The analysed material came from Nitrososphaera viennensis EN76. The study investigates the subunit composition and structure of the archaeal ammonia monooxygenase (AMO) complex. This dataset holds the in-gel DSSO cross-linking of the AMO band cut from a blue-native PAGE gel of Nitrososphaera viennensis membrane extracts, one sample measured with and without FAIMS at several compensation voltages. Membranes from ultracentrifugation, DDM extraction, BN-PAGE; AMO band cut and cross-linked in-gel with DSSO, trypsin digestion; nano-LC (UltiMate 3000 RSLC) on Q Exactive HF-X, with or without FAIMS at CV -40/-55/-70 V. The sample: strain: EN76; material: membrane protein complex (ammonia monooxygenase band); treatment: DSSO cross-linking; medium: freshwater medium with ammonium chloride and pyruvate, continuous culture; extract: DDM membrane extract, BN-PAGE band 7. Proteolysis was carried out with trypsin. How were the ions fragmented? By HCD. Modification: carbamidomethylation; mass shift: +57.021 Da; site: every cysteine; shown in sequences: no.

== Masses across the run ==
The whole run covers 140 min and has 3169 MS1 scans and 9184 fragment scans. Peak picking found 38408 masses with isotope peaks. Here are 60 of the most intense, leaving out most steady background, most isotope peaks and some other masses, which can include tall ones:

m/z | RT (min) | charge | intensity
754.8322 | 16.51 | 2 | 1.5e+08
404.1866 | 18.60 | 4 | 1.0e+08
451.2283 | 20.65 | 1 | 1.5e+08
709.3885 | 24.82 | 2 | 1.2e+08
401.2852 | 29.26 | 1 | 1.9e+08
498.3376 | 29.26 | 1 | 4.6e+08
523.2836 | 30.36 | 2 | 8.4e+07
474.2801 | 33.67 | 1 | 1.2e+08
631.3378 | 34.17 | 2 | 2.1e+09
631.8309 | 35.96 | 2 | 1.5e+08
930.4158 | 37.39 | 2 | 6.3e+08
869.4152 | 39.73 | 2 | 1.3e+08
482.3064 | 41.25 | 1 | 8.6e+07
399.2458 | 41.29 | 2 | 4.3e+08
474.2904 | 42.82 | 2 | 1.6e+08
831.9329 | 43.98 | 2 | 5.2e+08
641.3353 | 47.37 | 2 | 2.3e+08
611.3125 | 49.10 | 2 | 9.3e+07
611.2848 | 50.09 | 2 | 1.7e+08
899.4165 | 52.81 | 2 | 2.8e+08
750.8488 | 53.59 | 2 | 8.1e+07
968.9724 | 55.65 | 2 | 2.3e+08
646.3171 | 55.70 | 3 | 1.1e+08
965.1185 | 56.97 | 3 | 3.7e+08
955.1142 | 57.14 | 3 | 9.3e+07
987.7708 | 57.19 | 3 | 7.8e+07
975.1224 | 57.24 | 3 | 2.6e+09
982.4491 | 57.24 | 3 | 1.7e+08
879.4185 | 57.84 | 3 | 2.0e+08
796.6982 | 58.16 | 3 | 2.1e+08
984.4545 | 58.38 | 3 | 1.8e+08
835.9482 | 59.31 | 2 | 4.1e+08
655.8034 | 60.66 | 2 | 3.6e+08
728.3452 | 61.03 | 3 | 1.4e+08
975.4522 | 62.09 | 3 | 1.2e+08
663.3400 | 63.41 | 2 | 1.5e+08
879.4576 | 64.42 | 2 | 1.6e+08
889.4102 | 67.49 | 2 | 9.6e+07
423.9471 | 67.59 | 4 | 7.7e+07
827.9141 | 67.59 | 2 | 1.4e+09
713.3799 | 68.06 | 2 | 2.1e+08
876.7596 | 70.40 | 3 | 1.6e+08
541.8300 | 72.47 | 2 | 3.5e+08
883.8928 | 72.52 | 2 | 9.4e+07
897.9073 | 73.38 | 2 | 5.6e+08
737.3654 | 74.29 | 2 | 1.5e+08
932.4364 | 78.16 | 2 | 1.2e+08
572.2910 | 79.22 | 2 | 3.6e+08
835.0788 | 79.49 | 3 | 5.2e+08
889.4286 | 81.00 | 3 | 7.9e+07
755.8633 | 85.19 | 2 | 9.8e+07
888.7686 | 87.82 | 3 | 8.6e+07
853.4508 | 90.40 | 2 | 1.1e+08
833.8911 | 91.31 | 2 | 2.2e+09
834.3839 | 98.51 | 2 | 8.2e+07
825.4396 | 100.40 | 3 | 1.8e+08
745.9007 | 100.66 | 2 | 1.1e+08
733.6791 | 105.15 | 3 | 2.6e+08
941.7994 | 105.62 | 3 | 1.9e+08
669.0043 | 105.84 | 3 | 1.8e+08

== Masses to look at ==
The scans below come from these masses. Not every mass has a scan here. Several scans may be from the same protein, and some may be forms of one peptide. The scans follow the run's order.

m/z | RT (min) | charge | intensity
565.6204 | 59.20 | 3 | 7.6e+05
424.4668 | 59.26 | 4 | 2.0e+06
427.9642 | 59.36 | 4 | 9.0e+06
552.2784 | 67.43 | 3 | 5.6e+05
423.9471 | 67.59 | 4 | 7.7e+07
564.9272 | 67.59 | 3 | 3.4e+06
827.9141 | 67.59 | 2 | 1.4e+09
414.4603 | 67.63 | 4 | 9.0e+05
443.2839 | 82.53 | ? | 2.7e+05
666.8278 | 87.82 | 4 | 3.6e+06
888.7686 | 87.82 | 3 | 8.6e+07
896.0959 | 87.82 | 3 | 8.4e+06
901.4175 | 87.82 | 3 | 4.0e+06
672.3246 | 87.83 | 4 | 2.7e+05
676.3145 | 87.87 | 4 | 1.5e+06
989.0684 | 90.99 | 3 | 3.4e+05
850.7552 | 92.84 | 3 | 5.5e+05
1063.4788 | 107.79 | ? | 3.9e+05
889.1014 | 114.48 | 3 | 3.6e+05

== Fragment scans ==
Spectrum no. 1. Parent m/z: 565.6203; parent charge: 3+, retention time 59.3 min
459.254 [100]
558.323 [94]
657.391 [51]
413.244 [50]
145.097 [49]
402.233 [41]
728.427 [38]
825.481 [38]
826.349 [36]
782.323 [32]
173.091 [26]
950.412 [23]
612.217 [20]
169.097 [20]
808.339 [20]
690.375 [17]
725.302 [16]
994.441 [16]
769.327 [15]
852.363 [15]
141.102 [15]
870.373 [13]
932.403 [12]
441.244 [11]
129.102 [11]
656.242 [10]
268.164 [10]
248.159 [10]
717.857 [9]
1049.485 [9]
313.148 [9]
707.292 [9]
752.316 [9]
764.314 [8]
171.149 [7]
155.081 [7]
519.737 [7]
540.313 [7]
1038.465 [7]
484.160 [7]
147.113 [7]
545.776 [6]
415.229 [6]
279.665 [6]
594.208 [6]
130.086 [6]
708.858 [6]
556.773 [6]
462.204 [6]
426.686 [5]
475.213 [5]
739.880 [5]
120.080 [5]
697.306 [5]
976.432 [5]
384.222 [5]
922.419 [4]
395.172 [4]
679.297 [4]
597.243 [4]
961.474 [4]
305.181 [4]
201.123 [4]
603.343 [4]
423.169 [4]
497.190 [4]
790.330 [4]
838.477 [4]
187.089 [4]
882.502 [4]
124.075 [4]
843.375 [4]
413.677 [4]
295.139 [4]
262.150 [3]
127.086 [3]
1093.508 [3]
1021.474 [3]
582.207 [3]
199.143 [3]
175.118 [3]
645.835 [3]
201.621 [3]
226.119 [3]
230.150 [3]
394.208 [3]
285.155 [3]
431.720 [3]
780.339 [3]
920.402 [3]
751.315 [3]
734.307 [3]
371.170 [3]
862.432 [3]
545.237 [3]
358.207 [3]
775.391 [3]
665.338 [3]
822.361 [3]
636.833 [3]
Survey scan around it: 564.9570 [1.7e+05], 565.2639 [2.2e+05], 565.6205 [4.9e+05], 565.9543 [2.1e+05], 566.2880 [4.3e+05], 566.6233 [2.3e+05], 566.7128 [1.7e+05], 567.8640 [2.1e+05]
Marked peaks: y1 +K (147.113), y2 +T (248.159), y3 +G (305.181), y4 +P (402.233), y4^2+ (201.621), y5 +G (459.254), y6 +V (558.323), y6^2+ (279.665), y7 +V (657.391), y8 +A (728.427), y9 +P (825.481), y9^2+ (413.244), b2 +TA (173.091), b7 (656.242), b8 +I (769.327), b9 +T (870.373), b11 +PA (1038.465), y1-H2O (129.102), y1-NH3 (130.086), y2-H2O (230.150), y4-H2O (384.222), y5-H2O (441.244), y6-H2O (540.313), b2-H2O (155.081), b8-H2O (751.315), b9-H2O (852.363), a2 (145.097), int. PA-CO (141.102), int. PA (169.097), int. VV-CO (171.149), int. VV (199.143), int. SI (201.123), int. PAV (268.164), int. GPGT (313.148)
Match: TASGSIDITPAVVGPGTK with an aluminium ion in place of three protons (+23.958 Da) (unlocalised)
Reliability: 0.90
From: Uncharacterized protein (NVIE_016740, A0A060HS03)

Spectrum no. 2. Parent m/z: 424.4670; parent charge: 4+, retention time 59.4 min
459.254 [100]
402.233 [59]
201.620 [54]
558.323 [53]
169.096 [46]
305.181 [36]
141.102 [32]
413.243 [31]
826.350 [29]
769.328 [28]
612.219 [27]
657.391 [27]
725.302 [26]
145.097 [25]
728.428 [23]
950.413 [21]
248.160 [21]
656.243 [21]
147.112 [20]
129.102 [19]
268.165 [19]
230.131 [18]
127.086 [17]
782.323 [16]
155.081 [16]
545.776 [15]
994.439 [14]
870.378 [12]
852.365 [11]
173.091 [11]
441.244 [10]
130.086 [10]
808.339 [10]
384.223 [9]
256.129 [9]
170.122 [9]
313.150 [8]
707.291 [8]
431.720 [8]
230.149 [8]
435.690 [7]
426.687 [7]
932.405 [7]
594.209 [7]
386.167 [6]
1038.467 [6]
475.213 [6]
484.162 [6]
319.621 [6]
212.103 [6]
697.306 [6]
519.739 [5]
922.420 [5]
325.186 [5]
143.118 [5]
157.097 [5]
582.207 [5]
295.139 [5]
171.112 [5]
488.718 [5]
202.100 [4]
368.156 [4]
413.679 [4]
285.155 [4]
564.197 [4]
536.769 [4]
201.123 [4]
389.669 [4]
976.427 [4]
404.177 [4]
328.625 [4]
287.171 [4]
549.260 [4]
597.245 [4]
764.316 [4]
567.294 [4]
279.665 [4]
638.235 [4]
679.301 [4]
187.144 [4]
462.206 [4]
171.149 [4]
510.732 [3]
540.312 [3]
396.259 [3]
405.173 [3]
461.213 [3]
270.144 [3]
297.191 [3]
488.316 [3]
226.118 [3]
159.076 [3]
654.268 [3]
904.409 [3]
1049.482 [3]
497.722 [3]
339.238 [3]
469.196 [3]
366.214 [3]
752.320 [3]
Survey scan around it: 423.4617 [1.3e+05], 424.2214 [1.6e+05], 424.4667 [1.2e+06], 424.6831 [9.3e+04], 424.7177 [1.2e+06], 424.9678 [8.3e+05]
Same neutral mass as scan 1, in a different charge state and at about the same time. Recurring here: scan 1's y4, y4^2+, y5, y6, y6^2+, y7, y8 and y9^2+.
Marked peaks: y1 +K (147.112), y2 +T (248.160), y3 +G (305.181), y4 +P (402.233), y4^2+ (201.620), y5 +G (459.254), y5^2+ (230.131), y6 +V (558.323), y6^2+ (279.665), y7 +V (657.391), y8 +A (728.428), y9^2+ +P (413.243), b2 +TA (173.091), b5 +SGS (404.177), b7 +ID(+23.96) (656.243), b8 +I (769.328), b9 +T (870.378), b11 +PA (1038.467), y1-H2O (129.102), y1-NH3 (130.086), y2-H2O (230.149), y3-H2O (287.171), y4-H2O (384.223), y5-H2O (441.244), y6-H2O (540.312), b2-H2O (155.081), b5-H2O (386.167), b7-H2O (638.235), b9-H2O (852.365), a2 (145.097), int. PA-CO (141.102), int. AV-CO (143.118), int. VG (157.097), int. AS (159.076), int. PA (169.096), int. AV (171.112), int. SI (201.123), int. GPG (212.103), int. PGT (256.129), int. PAV (268.165), int. TPA (270.144), int. GPGT (313.150)
Match: TASGSIDITPAVVGPGTK + an aluminium ion in place of three protons (+23.958 Da) (site open)
Reliability: 0.90
From: Uncharacterized protein (NVIE_016740, A0A060HS03)

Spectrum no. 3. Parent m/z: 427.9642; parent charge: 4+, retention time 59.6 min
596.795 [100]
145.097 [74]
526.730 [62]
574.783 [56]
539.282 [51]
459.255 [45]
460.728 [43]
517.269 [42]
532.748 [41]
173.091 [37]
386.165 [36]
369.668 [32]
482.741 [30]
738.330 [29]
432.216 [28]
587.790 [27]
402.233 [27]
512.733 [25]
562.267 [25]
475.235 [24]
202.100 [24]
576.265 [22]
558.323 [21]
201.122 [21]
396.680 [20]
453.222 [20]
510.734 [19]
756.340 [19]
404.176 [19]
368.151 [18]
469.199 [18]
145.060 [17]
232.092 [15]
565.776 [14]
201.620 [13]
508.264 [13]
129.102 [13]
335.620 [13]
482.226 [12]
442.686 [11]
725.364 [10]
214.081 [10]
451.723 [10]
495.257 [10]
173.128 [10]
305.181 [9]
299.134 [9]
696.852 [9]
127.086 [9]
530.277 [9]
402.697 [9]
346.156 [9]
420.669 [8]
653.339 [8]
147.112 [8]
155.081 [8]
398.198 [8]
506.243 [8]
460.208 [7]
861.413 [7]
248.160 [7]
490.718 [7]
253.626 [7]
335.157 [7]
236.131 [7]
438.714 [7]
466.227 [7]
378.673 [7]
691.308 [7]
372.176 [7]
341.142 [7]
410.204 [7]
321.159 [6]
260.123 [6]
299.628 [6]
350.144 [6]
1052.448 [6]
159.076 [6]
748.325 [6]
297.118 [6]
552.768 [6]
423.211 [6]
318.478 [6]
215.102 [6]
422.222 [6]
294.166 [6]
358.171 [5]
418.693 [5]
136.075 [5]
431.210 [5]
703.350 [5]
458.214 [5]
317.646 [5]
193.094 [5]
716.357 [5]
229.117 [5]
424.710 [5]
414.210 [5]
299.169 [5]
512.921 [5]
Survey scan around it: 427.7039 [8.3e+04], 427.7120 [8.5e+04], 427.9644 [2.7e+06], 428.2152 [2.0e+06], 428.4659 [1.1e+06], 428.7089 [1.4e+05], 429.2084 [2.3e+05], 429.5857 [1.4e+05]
Marked peaks: none made
Match: no peptide assigned

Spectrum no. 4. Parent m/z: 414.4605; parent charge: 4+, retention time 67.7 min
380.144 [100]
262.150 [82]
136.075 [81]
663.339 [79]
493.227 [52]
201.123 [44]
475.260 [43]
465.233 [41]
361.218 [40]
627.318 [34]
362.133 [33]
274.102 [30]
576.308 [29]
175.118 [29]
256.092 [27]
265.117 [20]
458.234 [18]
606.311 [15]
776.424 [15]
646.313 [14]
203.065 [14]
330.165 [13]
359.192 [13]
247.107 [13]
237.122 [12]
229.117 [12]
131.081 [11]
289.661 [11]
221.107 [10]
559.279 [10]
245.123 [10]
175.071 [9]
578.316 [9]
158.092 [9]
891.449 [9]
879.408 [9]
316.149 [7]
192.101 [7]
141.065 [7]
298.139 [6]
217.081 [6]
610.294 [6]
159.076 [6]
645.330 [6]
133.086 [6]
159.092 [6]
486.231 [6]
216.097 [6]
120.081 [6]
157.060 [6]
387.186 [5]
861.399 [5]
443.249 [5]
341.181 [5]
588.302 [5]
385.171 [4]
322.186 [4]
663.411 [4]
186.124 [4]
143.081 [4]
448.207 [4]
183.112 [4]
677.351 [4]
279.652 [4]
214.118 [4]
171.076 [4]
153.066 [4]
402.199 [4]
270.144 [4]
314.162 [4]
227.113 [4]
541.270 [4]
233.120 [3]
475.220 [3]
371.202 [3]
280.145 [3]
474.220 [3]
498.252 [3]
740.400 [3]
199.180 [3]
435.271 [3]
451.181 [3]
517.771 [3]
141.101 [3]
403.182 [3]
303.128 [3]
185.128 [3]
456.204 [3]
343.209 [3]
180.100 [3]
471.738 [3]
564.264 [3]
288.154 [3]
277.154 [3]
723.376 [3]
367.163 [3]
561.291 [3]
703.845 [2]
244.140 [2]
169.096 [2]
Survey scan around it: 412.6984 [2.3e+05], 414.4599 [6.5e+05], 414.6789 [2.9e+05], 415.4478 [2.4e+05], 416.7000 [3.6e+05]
Marked peaks: y1 +R (175.118), y2 +S (262.150), y3 +V (361.218), y4 +N (475.260), y5 +T (576.308), y6 +S (663.339), y7 +I (776.424), y8 +D (891.449), b2 +YT (265.117), b3 +D (380.144), b4 +L (493.227), b5 +I (606.311), b6 +A (677.351), b8 +SD (879.408), y1-NH3 (158.092), y2-H2O (244.140), y2-NH3 (245.123), y3-H2O (343.209), y4-NH3 (458.234), y5-NH3 (559.279), y5-H2O^2+ (279.652), y5-NH3^2+ (280.145), y6-H2O (645.330), y6-NH3 (646.313), b2-H2O (247.107), b3-H2O (362.133), b4-H2O (475.220), b5-H2O (588.302), b8-H2O (861.399), a2 (237.122), a4 (465.233), a5 (578.316), int. AS-CO (131.081), int. AS-H2O (141.065), int. AS (159.076), int. SD-CO (175.071), int. IS-H2O (183.112), int. IA (185.128), int. NV-CO (186.124), int. IS (201.123), int. SD (203.065), int. NV (214.118), int. TN (216.097), int. TD (217.081), int. DL (229.117), int. ASD-H2O (256.092), int. ASD (274.102), int. SDI-H2O (298.139), int. STN (303.128), int. SDI (316.149), int. TDL (330.165), int. IASD (387.186), int. STNV (402.199), int. SDIS (403.182), int. TDLI (443.249), Imm-Y (136.075)
Match: YTDLIASDISTNVSR
Reliability: 0.99
From: Uncharacterized protein (NVIE_016740, A0A060HS03)

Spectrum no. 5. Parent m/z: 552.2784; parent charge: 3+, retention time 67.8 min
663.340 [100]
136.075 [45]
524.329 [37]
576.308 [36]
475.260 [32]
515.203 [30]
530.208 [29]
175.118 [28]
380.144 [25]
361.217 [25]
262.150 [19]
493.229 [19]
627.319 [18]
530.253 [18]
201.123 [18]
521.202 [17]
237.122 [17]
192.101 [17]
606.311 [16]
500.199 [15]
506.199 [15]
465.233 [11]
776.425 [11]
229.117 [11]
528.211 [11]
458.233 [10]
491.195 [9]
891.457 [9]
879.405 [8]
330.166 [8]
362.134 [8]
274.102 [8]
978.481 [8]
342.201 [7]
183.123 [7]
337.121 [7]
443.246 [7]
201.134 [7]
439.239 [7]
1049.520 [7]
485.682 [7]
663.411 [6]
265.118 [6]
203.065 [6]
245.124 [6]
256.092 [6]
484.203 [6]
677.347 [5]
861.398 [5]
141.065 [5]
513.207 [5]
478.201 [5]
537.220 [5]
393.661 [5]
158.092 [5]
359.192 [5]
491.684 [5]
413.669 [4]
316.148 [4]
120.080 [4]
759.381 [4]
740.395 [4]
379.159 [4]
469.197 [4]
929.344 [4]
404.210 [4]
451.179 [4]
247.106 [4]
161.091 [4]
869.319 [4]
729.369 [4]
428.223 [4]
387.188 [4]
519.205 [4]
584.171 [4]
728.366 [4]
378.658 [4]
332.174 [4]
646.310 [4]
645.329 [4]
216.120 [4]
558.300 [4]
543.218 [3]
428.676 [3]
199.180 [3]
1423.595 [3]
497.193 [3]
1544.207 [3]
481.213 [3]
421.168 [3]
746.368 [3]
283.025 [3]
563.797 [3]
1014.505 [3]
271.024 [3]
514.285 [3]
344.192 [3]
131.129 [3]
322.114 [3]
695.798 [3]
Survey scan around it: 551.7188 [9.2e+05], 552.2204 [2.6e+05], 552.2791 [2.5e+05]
Same neutral mass as scan 4, at another charge and at about the same time. The peaks in common include scan 4's y1, y2, y3, y4, y5, y6, y7 and y8.
Marked peaks: y1 +R (175.118), y2 +S (262.150), y3 +V (361.217), y4 +N (475.260), y5 +T (576.308), y6 +S (663.340), y6^2+ (332.174), y7 +I (776.425), y8 +D (891.457), y9 +S (978.481), y10 +A (1049.520), b2 +YT (265.118), b3 +D (380.144), b4 +L (493.229), b5 +I (606.311), b6 +A (677.347), b8 +SD (879.405), y1-NH3 (158.092), y2-NH3 (245.124), y3-NH3 (344.192), y4-NH3 (458.233), y5-H2O (558.300), y6-H2O (645.329), y6-NH3 (646.310), b2-H2O (247.106), b3-H2O (362.134), b7-H2O (746.368), b8-H2O (861.398), a2 (237.122), a4 (465.233), int. IS (201.123), int. SD (203.065), int. DL (229.117), int. ASD-H2O (256.092), int. ASD (274.102), int. SDI (316.148), int. TDL (330.166), int. DLI (342.201), int. IASD (387.188), int. TDLI (443.246), Imm-Y (136.075)
Match: YTDLIASDISTNVSR
Reliability: 0.99
From: Uncharacterized protein (NVIE_016740, A0A060HS03)

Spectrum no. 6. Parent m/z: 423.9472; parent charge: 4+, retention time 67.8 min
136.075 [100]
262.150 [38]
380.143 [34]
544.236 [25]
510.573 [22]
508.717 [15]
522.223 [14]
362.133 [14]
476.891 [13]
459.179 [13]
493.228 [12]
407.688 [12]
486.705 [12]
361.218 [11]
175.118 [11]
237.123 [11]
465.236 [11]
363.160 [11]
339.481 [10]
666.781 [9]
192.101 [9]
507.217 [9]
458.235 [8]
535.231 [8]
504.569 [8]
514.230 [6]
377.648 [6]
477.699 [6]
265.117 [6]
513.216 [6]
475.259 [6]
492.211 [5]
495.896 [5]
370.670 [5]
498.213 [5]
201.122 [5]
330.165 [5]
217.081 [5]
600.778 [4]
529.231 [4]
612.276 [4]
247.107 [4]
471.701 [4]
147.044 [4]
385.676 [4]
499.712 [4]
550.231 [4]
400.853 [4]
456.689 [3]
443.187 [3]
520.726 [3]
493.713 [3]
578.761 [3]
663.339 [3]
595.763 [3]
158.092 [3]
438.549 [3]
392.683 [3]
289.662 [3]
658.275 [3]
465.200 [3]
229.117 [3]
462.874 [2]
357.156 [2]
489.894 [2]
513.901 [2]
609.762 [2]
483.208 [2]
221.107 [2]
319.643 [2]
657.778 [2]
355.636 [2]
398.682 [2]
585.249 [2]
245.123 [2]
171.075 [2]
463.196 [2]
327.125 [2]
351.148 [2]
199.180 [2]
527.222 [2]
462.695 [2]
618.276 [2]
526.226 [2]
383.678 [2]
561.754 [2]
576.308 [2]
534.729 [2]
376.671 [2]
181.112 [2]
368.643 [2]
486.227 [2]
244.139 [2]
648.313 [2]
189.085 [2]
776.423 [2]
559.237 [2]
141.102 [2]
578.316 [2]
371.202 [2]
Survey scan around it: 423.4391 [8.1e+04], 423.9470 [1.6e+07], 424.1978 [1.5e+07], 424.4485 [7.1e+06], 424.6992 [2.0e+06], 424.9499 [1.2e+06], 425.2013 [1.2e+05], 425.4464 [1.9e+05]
Relative to scan 5, this peptide measures about 37.95 Da heavier. Shared peaks include scan 5's b4, y1, y2, y3, y4, y5, y6 and y7.
Marked peaks: y1 +R (175.118), y2 +S (262.150), y3 +V (361.218), y3^2+ (181.112), y4 +N (475.259), y5 +T (576.308), y6 +S (663.339), y7 +I (776.423), y8^2+ +D(+37.95) (465.200), y9^2+ +S (508.717), y10^2+ +A (544.236), y11^2+ +I (600.778), b2 +YT (265.117), b3 +D (380.143), b4 +L (493.228), y1-NH3 (158.092), y2-H2O (244.139), y2-NH3 (245.123), y4-NH3 (458.235), y8-NH3^2+ (456.689), y9-H2O^2+ (499.712), y10-H2O^2+ (535.231), y12-H2O^2+ (648.313), b2-H2O (247.107), b3-H2O (362.133), a2 (237.123), a4 (465.236), int. ST-H2O (171.075), int. ST (189.085), int. IS (201.122), int. TD (217.081), int. DL (229.117), int. TDL (330.165), Imm-Y (136.075)
Match: YTDLIASDISTNVSR + a calcium ion in place of two protons (+37.947 Da) (site open)
Reliability: 0.90
From: Uncharacterized protein (NVIE_016740, A0A060HS03)

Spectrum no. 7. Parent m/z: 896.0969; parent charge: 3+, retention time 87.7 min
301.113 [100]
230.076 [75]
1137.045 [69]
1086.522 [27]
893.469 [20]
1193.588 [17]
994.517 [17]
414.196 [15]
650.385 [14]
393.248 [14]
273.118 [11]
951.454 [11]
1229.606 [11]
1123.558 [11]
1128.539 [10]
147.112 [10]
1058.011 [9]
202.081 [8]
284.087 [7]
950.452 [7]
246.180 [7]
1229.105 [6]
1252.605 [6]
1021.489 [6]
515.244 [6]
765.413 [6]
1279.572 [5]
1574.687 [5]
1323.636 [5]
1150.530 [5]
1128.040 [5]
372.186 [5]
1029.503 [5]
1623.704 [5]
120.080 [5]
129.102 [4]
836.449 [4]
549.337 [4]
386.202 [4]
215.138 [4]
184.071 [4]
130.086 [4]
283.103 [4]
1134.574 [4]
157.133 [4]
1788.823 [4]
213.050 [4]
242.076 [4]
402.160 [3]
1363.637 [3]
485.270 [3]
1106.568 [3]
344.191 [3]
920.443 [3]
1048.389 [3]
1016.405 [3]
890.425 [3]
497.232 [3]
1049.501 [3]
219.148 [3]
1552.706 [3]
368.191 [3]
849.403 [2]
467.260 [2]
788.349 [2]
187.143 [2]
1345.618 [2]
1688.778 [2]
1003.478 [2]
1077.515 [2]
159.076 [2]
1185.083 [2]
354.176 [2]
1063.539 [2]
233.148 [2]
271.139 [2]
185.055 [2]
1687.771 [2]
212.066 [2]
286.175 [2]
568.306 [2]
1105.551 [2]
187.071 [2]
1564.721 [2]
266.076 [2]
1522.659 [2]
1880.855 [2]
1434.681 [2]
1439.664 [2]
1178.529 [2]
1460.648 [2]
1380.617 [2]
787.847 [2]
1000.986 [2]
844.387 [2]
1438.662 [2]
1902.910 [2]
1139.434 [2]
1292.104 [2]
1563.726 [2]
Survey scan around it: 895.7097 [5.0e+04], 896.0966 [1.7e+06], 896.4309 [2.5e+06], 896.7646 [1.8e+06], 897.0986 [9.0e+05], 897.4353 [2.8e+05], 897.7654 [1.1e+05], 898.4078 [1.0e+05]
Marked peaks: y1 +K (147.112), y2 +V (246.180), y3 +F (393.248), y5 +GV (549.337), y6 +T (650.385), y7 +D (765.413), y8 +A (836.449), y9 +G (893.469), y10 +T (994.517), y11 +E (1123.558), y12 +E (1252.605), y13 +A (1323.636), y14 +D(+21.98) (1460.648), y15 +N (1574.687), y15^2+ (787.847), y16 +I (1687.771), y16^2+ (844.387), y17 +T (1788.823), y18^2+ +L (951.454), y19^2+ +V (1000.986), y20^2+ +G (1029.503), y21^2+ +G (1058.011), y22^2+ +G (1086.522), y23^2+ +T (1137.045), y24^2+ +I (1193.588), y25^2+ +A (1229.105), b2 +ND (230.076), b3 +A (301.113), b4 +I (414.196), b5 +T (515.244), b14 (1363.637), b15 +A (1434.681), b16 +E (1563.726), y1-H2O (129.102), y1-NH3 (130.086), y11-H2O (1105.551), y21-NH3^2+ (1049.501), y22-H2O^2+ (1077.515), y23-H2O^2+ (1128.040), y23-NH3^2+ (1128.539), y24-NH3^2+ (1185.083), b2-H2O (212.066), b2-NH3 (213.050), b3-H2O (283.103), b3-NH3 (284.087), b5-H2O (497.232), a2 (202.081), a3 (273.118), a4 (386.202), precursor-NH3^3+ (890.425), int. TG (159.076), int. DA (187.071), int. IT-CO (187.143), int. IT (215.138), int. GGGV (271.139), int. AIT (286.175), Imm-F (120.080), y15^2+ iso1 (788.349), y25^2+ iso1 (1229.606), b16 iso1 (1564.721), y16 iso1 (1688.778)
Match: NDAITGGGVLTINDAEETGADTGVFVK with a sodium ion in place of a proton (+21.982 Da) (unlocalised)
Reliability: 0.90
From: Uncharacterized protein (NVIE_016740, A0A060HS03)

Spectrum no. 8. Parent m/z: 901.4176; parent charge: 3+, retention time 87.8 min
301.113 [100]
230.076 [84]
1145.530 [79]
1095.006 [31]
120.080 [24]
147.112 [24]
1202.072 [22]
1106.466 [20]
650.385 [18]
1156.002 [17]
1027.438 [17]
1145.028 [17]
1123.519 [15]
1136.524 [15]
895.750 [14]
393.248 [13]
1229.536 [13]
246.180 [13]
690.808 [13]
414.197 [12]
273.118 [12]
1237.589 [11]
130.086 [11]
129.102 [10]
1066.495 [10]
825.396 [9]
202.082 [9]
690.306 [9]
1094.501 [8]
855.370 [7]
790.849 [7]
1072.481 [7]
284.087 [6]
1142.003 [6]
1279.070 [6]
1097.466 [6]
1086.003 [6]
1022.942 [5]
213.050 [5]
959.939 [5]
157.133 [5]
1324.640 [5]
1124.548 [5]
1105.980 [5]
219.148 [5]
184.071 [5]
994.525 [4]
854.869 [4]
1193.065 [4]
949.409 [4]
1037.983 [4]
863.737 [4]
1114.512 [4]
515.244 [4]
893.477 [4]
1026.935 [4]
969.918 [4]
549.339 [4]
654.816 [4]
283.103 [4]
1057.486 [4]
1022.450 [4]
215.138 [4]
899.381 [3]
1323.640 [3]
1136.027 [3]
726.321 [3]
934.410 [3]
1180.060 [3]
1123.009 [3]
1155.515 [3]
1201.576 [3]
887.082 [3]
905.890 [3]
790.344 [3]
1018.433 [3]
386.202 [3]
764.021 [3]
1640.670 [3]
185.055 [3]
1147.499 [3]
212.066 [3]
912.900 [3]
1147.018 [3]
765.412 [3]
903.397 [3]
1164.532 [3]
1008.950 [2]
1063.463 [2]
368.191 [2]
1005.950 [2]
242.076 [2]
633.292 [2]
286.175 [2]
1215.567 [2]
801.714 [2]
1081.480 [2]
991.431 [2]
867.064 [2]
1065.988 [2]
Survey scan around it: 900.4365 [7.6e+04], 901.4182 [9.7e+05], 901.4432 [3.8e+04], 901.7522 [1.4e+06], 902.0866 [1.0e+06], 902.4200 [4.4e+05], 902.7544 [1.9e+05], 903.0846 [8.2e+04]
Relative to scan 7, this peptide measures about 15.96 Da heavier. Recurring here: that scan's y2, y3, y5, y6, y7, y9, y10 and y13. Moved by the same mass, divided by the ion's charge: scan 7's y21^2+ to 1065.988, y22^2+ to 1094.501, y23^2+ to 1145.028, y24^2+ to 1201.576.
Marked peaks: y1 +K (147.112), y2 +V (246.180), y3 +F (393.248), y5 +GV (549.339), y6 +T (650.385), y7 +D (765.412), y9 +GA (893.477), y10 +T (994.525), y13 +AEE (1323.640), y21^2+ (1065.988), y22^2+ +G (1094.501), y23^2+ +T (1145.028), y24^2+ +I (1201.576), b2 +ND (230.076), b3 +A (301.113), b4 +I (414.197), b5 +T (515.244), y1-H2O (129.102), y1-NH3 (130.086), y21-NH3^2+ (1057.486), y23-H2O^2+ (1136.027), y23-NH3^2+ (1136.524), y24-NH3^2+ (1193.065), b2-H2O (212.066), b2-NH3 (213.050), b3-H2O (283.103), b3-NH3 (284.087), a2 (202.082), a3 (273.118), a4 (386.202), precursor-NH3^3+ (895.750), int. IT (215.138), int. AIT (286.175), Imm-F (120.080), y13 iso1 (1324.640)
Match: NDAITGGGVLTINDAEETGADTGVFVK with a calcium ion in place of two protons (+37.947 Da) (unlocalised)
Reliability: 0.90
From: Uncharacterized protein (NVIE_016740, A0A060HS03)

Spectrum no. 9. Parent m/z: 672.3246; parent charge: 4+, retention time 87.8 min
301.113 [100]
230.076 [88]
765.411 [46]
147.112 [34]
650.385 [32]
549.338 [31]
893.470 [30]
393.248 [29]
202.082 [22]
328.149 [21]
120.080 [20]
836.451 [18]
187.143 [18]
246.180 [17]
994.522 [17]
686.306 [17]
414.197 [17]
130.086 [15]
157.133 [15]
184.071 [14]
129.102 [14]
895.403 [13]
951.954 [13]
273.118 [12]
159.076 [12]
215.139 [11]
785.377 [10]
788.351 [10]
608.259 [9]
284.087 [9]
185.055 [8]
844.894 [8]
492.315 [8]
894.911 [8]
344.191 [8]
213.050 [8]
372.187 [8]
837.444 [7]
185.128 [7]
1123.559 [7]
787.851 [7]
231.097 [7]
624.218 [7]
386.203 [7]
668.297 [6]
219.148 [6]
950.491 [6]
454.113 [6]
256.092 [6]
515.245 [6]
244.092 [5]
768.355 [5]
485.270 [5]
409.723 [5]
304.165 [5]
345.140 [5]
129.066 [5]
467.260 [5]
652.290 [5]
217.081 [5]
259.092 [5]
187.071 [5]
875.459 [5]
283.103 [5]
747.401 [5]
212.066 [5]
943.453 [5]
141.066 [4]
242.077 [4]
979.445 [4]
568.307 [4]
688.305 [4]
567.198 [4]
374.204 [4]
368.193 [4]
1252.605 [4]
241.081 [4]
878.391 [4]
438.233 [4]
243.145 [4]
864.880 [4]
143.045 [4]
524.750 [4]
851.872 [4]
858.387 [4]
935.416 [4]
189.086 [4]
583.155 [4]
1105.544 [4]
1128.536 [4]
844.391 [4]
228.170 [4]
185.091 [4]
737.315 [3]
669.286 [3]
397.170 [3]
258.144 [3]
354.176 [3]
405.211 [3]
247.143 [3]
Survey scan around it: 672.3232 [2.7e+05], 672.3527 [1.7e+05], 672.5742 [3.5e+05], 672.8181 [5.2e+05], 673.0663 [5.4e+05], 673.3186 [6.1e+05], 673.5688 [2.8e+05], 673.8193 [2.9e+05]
The same neutral mass as scan 7, at another charge and at about the same time. Recurring here: that scan's y7, y8, y9, y10, y11, y12, y15^2+ and y16^2+.
Marked peaks: y1 +K (147.112), y2 +V (246.180), y3 +F (393.248), y4 +V (492.315), y5 +G (549.338), y6 +T (650.385), y7 +D (765.411), y8 +A (836.451), y9 +G (893.470), y10 +T (994.522), y11 +E (1123.559), y12 +E (1252.605), y15^2+ +ND(+21.98)A (787.851), y16^2+ +I (844.391), y17^2+ +T (894.911), b2 +ND (230.076), b3 +A (301.113), b4 +I (414.197), b5 +T (515.245), b8 +GGG (686.306), b9 +V (785.377), y1-H2O (129.102), y1-NH3 (130.086), y2-H2O (228.170), y7-H2O (747.401), y7-H2O^2+ (374.204), y8-H2O^2+ (409.723), y9-H2O (875.459), y9-H2O^2+ (438.233), y11-H2O (1105.544), y23-NH3^2+ (1128.536), b2-H2O (212.066), b2-NH3 (213.050), b3-H2O (283.103), b3-NH3 (284.087), b4-NH3 (397.170), b8-H2O (668.297), b8-NH3 (669.286), b9-NH3 (768.355), a2 (202.082), a3 (273.118), a4 (386.203), int. GA (129.066), int. TG-H2O (141.066), int. AI-CO (157.133), int. TG (159.076), int. AI (185.128), int. DA (187.071), int. IT-CO (187.143), int. DT-CO (189.086), int. IT (215.139), int. DT (217.081), int. VF-CO (219.148), int. ET (231.097), int. EE-H2O (241.081), int. GAD (244.092), int. VF (247.143), int. TGV (258.144), int. EE (259.092), int. GVF (304.165), int. TGAD (345.140), int. TGVF (405.211), Imm-F (120.080), y15^2+ iso1 (788.351)
Match: NDAITGGGVLTINDAEETGADTGVFVK plus a sodium ion in place of a proton (+21.982 Da), site not determined
Reliability: 0.90
From: Uncharacterized protein (NVIE_016740, A0A060HS03)

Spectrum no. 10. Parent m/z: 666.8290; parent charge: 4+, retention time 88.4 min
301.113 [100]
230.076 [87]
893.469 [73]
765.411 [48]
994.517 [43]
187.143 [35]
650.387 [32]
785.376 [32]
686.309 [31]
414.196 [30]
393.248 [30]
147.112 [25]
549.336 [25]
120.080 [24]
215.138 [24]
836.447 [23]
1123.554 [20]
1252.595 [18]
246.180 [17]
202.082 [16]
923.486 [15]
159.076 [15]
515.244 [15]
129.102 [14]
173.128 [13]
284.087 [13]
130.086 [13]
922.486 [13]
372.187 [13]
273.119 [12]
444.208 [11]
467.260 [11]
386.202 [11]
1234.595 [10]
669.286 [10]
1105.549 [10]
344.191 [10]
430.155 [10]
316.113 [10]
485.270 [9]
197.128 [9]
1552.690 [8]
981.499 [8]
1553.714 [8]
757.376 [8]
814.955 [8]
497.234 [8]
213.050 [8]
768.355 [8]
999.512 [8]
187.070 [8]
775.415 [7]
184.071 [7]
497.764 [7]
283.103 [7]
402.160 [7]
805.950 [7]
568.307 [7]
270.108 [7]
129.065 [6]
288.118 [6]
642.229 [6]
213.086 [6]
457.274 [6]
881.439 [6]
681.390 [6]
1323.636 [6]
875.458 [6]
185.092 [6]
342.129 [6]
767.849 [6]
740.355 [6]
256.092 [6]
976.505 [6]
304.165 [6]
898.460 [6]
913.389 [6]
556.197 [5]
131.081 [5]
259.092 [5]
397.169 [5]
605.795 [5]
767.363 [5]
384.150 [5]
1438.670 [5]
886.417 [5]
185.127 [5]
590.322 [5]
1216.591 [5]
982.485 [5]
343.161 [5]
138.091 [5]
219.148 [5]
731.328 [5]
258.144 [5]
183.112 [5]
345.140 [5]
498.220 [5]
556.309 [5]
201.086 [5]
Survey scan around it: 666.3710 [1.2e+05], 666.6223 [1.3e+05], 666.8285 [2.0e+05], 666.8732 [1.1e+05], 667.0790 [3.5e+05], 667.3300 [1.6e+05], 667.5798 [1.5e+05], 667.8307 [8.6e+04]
Relative to scan 7, the neutral mass is about 21.98 Da lighter. Shared peaks include that scan's y6, y7, y8, y9, y10, y11, y12 and y13. Shifted by that mass: scan 7's y14 to 1438.670.
Marked peaks: y1 +K (147.112), y2 +V (246.180), y3 +F (393.248), y3^2+ (197.128), y5 +GV (549.336), y6 +T (650.387), y7 +D (765.411), y8 +A (836.447), y9 +G (893.469), y10 +T (994.517), y10^2+ (497.764), y11 +E (1123.554), y12 +E (1252.595), y13 +A (1323.636), y14 +D (1438.670), b2 +ND (230.076), b3 +A (301.113), b4 +I (414.196), b5 +T (515.244), b8 +GGG (686.309), b9 +V (785.376), b10 +L (898.460), b11 +T (999.512), y1-H2O (129.102), y1-NH3 (130.086), y9-H2O (875.458), y10-H2O (976.505), y11-H2O (1105.549), y12-H2O (1234.595), y15-H2O^2+ (767.849), b2-NH3 (213.050), b3-H2O (283.103), b3-NH3 (284.087), b4-NH3 (397.169), b5-H2O (497.234), b5-NH3 (498.220), b8-NH3 (669.286), b9-H2O (767.363), b9-NH3 (768.355), b10-NH3 (881.439), b11-H2O (981.499), b11-NH3 (982.485), a2 (202.082), a3 (273.119), a4 (386.202), a9 (757.376), int. GA (129.065), int. TG-CO (131.081), int. TG (159.076), int. AI (185.127), int. DA (187.070), int. IT-CO (187.143), int. AE (201.086), int. IT (215.138), int. TGV (258.144), int. EE (259.092), int. ETG-H2O (270.108), int. ETG (288.118), int. GVF (304.165), int. DAE (316.113), int. IND (343.161), int. TGAD (345.140), int. NDAE (430.155), int. TIND (444.208), Imm-F (120.080)
Match: NDAITGGGVLTINDAEETGADTGVFVK
Reliability: 0.99
From: Uncharacterized protein (NVIE_016740, A0A060HS03)

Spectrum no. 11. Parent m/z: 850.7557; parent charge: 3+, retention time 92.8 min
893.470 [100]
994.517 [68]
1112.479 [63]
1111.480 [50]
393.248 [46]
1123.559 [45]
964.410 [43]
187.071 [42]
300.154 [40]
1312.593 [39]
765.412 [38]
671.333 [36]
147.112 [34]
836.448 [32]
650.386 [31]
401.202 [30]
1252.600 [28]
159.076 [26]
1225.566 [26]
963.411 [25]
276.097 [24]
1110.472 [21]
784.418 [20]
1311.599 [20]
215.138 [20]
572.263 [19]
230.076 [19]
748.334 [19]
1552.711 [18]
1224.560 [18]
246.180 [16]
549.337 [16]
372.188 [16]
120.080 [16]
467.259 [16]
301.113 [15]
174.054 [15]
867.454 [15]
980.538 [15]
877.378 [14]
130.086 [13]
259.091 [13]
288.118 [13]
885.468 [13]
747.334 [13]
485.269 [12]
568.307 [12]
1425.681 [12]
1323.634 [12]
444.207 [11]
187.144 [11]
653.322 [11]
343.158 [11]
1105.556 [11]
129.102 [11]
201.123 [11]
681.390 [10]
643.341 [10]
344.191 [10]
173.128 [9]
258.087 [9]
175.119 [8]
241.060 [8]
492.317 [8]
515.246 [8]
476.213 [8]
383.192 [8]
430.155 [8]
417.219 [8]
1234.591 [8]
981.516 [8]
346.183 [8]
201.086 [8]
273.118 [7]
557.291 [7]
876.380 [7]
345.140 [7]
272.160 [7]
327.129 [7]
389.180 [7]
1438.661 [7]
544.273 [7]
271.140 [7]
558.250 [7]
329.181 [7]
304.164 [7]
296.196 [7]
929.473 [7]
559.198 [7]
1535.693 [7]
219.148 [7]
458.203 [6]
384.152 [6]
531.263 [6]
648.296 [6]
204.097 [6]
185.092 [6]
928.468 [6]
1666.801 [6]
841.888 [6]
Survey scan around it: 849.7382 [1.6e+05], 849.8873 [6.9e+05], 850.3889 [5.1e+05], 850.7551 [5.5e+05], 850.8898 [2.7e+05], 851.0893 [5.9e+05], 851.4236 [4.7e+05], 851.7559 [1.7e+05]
Relative to scan 10, the neutral mass is about 114.04 Da lighter. The peaks in common include scan 10's y7, y8, y9, y10, y11, y12, y13 and y14. Shifted by that mass: scan 10's b3 to 187.071 (b2 here), b4 to 300.154 (b3 here), b5 to 401.202 (b4 here), b8 to 572.263 (b7 here), b9 to 671.333 (b8 here).
Marked peaks: y1 +K (147.112), y2 +V (246.180), y3 +F (393.248), y4 +V (492.317), y5 +G (549.337), y6 +T (650.386), y7 +D (765.412), y8 +A (836.448), y9 +G (893.470), y10 +T (994.517), y11 +E (1123.559), y12 +E (1252.600), y13 +A (1323.634), y14 +D (1438.661), y15 +N (1552.711), b2 +DA (187.071), b3 +I (300.154), b4 +T (401.202), b6 +GG (515.246), b7 +G (572.263), b8 +V (671.333), b9 +L (784.418), b10 +T (885.468), y1-H2O (129.102), y1-NH3 (130.086), y11-H2O (1105.556), y12-H2O (1234.591), y15-NH3 (1535.693), b4-H2O (383.192), b8-H2O (653.322), b10-H2O (867.454), b11-H2O (980.538), a2 (159.076), a3 (272.160), a7 (544.273), a8 (643.341), int. IT-CO (187.144), int. AE (201.086), int. IT (215.138), int. ND (230.076), int. EE (259.091), int. GGGV (271.140), int. TGGG (273.118), int. ETG (288.118), int. NDA (301.113), int. GVF (304.164), int. TIN (329.181), int. IND (343.158), int. TGAD (345.140), int. NDAE (430.155), int. TIND (444.207), Imm-F (120.080)
Match: DAITGGGVLTINDAEETGADTGVFVK
Reliability: 0.99
From: Uncharacterized protein (NVIE_016740, A0A060HS03)

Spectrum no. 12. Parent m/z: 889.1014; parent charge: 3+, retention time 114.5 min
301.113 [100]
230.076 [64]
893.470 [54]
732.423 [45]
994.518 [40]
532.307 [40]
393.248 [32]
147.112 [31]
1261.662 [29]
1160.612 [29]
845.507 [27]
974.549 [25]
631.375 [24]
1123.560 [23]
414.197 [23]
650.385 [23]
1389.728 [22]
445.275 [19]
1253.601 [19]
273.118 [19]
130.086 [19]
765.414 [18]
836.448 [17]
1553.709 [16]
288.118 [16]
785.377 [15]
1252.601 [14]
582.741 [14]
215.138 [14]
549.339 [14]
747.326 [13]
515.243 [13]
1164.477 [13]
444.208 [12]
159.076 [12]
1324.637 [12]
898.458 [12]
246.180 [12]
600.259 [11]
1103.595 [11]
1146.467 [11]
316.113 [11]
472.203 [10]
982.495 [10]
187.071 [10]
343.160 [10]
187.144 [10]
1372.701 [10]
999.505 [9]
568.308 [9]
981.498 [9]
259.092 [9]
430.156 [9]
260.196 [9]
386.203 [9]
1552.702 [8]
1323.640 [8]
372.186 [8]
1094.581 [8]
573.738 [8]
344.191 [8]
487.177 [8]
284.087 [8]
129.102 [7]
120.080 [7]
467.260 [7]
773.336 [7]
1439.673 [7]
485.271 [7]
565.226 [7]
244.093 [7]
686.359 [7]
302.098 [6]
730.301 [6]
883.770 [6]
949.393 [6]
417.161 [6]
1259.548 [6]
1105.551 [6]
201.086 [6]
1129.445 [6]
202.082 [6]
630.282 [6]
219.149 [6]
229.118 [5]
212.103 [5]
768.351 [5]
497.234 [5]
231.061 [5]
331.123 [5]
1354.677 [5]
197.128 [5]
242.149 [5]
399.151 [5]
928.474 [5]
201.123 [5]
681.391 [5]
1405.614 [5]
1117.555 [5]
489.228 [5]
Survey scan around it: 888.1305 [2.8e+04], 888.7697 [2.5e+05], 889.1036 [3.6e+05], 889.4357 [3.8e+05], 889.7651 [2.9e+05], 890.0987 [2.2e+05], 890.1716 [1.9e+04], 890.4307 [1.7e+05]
Marked peaks: y1 +K (147.112), y2 +V (246.180), y3 +F (393.248), y3^2+ (197.128), y5 +GV (549.339), y6 +T (650.385), y7 +D (765.414), y8 +A (836.448), y9 +G (893.470), y10 +T (994.518), y11 +E (1123.560), y12 +E (1252.601), y13 +A (1323.640), y15 +ND (1552.702), b2 +ND (230.076), b3 +A (301.113), b4 +I (414.197), b5 +T (515.243), b9 (785.377), b10 +L (898.458), b11 +T (999.505), y1-H2O (129.102), y1-NH3 (130.086), y5-NH3 (532.307), y11-H2O (1105.551), b3-NH3 (284.087), b5-H2O (497.234), b9-NH3 (768.351), b11-H2O (981.498), b12-H2O (1094.581), b14-NH3 (1324.637), a2 (202.082), a3 (273.118), a4 (386.203), int. TG (159.076), int. DA (187.071), int. IT-CO (187.144), int. AE (201.086), int. IT (215.138), int. GAD (244.093), int. EE (259.092), int. ETG (288.118), int. DAE (316.113), int. IND (343.160), int. EETG (417.161), int. NDAE (430.156), int. TIND (444.208), Imm-F (120.080), b11-H2O iso1 (982.495), y12 iso1 (1253.601), y15 iso1 (1553.709)
Match: NDAITGGGVLTINDAEETGADTGVFVK picked at isotope +1
Reliability: 0.90
From: Uncharacterized protein (NVIE_016740, A0A060HS03)

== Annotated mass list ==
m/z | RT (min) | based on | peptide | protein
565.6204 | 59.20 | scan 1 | TASGSIDITPAVVGPGTK + an aluminium ion in place of three protons (+23.958 Da) (site open) | Uncharacterized protein (A0A060HS03)
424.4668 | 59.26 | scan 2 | TASGSIDITPAVVGPGTK plus an aluminium ion in place of three protons (+23.958 Da), site not determined | Uncharacterized protein (A0A060HS03)
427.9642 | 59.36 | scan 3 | no label | -
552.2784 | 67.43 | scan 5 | YTDLIASDISTNVSR | Uncharacterized protein (A0A060HS03)
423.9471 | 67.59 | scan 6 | YTDLIASDISTNVSR with a calcium ion in place of two protons (+37.947 Da); the site is not settled | Uncharacterized protein (A0A060HS03)
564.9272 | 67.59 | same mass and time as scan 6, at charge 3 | YTDLIASDISTNVSR with a calcium ion in place of two protons (+37.947 Da) (unlocalised) | Uncharacterized protein (A0A060HS03)
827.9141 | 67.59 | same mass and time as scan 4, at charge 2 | YTDLIASDISTNVSR | Uncharacterized protein (A0A060HS03)
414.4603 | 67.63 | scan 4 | YTDLIASDISTNVSR | Uncharacterized protein (A0A060HS03)
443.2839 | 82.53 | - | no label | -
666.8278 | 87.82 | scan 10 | NDAITGGGVLTINDAEETGADTGVFVK | Uncharacterized protein (A0A060HS03)
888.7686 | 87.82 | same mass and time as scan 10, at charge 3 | NDAITGGGVLTINDAEETGADTGVFVK | Uncharacterized protein (A0A060HS03)
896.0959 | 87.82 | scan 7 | NDAITGGGVLTINDAEETGADTGVFVK and a sodium ion in place of a proton (+21.982 Da), position not fixed by the fragments | Uncharacterized protein (A0A060HS03)
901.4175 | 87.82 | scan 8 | NDAITGGGVLTINDAEETGADTGVFVK + a calcium ion in place of two protons (+37.947 Da) (site open) | Uncharacterized protein (A0A060HS03)
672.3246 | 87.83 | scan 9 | NDAITGGGVLTINDAEETGADTGVFVK with a sodium ion in place of a proton (+21.982 Da); the site is not settled | Uncharacterized protein (A0A060HS03)
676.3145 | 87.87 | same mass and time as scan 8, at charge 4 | NDAITGGGVLTINDAEETGADTGVFVK, carrying a calcium ion in place of two protons (+37.947 Da) at an undetermined site | Uncharacterized protein (A0A060HS03)
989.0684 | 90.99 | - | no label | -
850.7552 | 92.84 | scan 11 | DAITGGGVLTINDAEETGADTGVFVK | Uncharacterized protein (A0A060HS03)
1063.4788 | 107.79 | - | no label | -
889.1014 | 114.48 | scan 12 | NDAITGGGVLTINDAEETGADTGVFVK picked at isotope +1 | Uncharacterized protein (A0A060HS03)

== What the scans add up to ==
- Scans 1, 2, 4, 5, 6, 7, 8, 9, 10, 11 and 12: 4 peptides of Uncharacterized protein (NVIE_016740, A0A060HS03). These scans cover residues 757-783, 809-823 and 831-848 of its 1202 residues.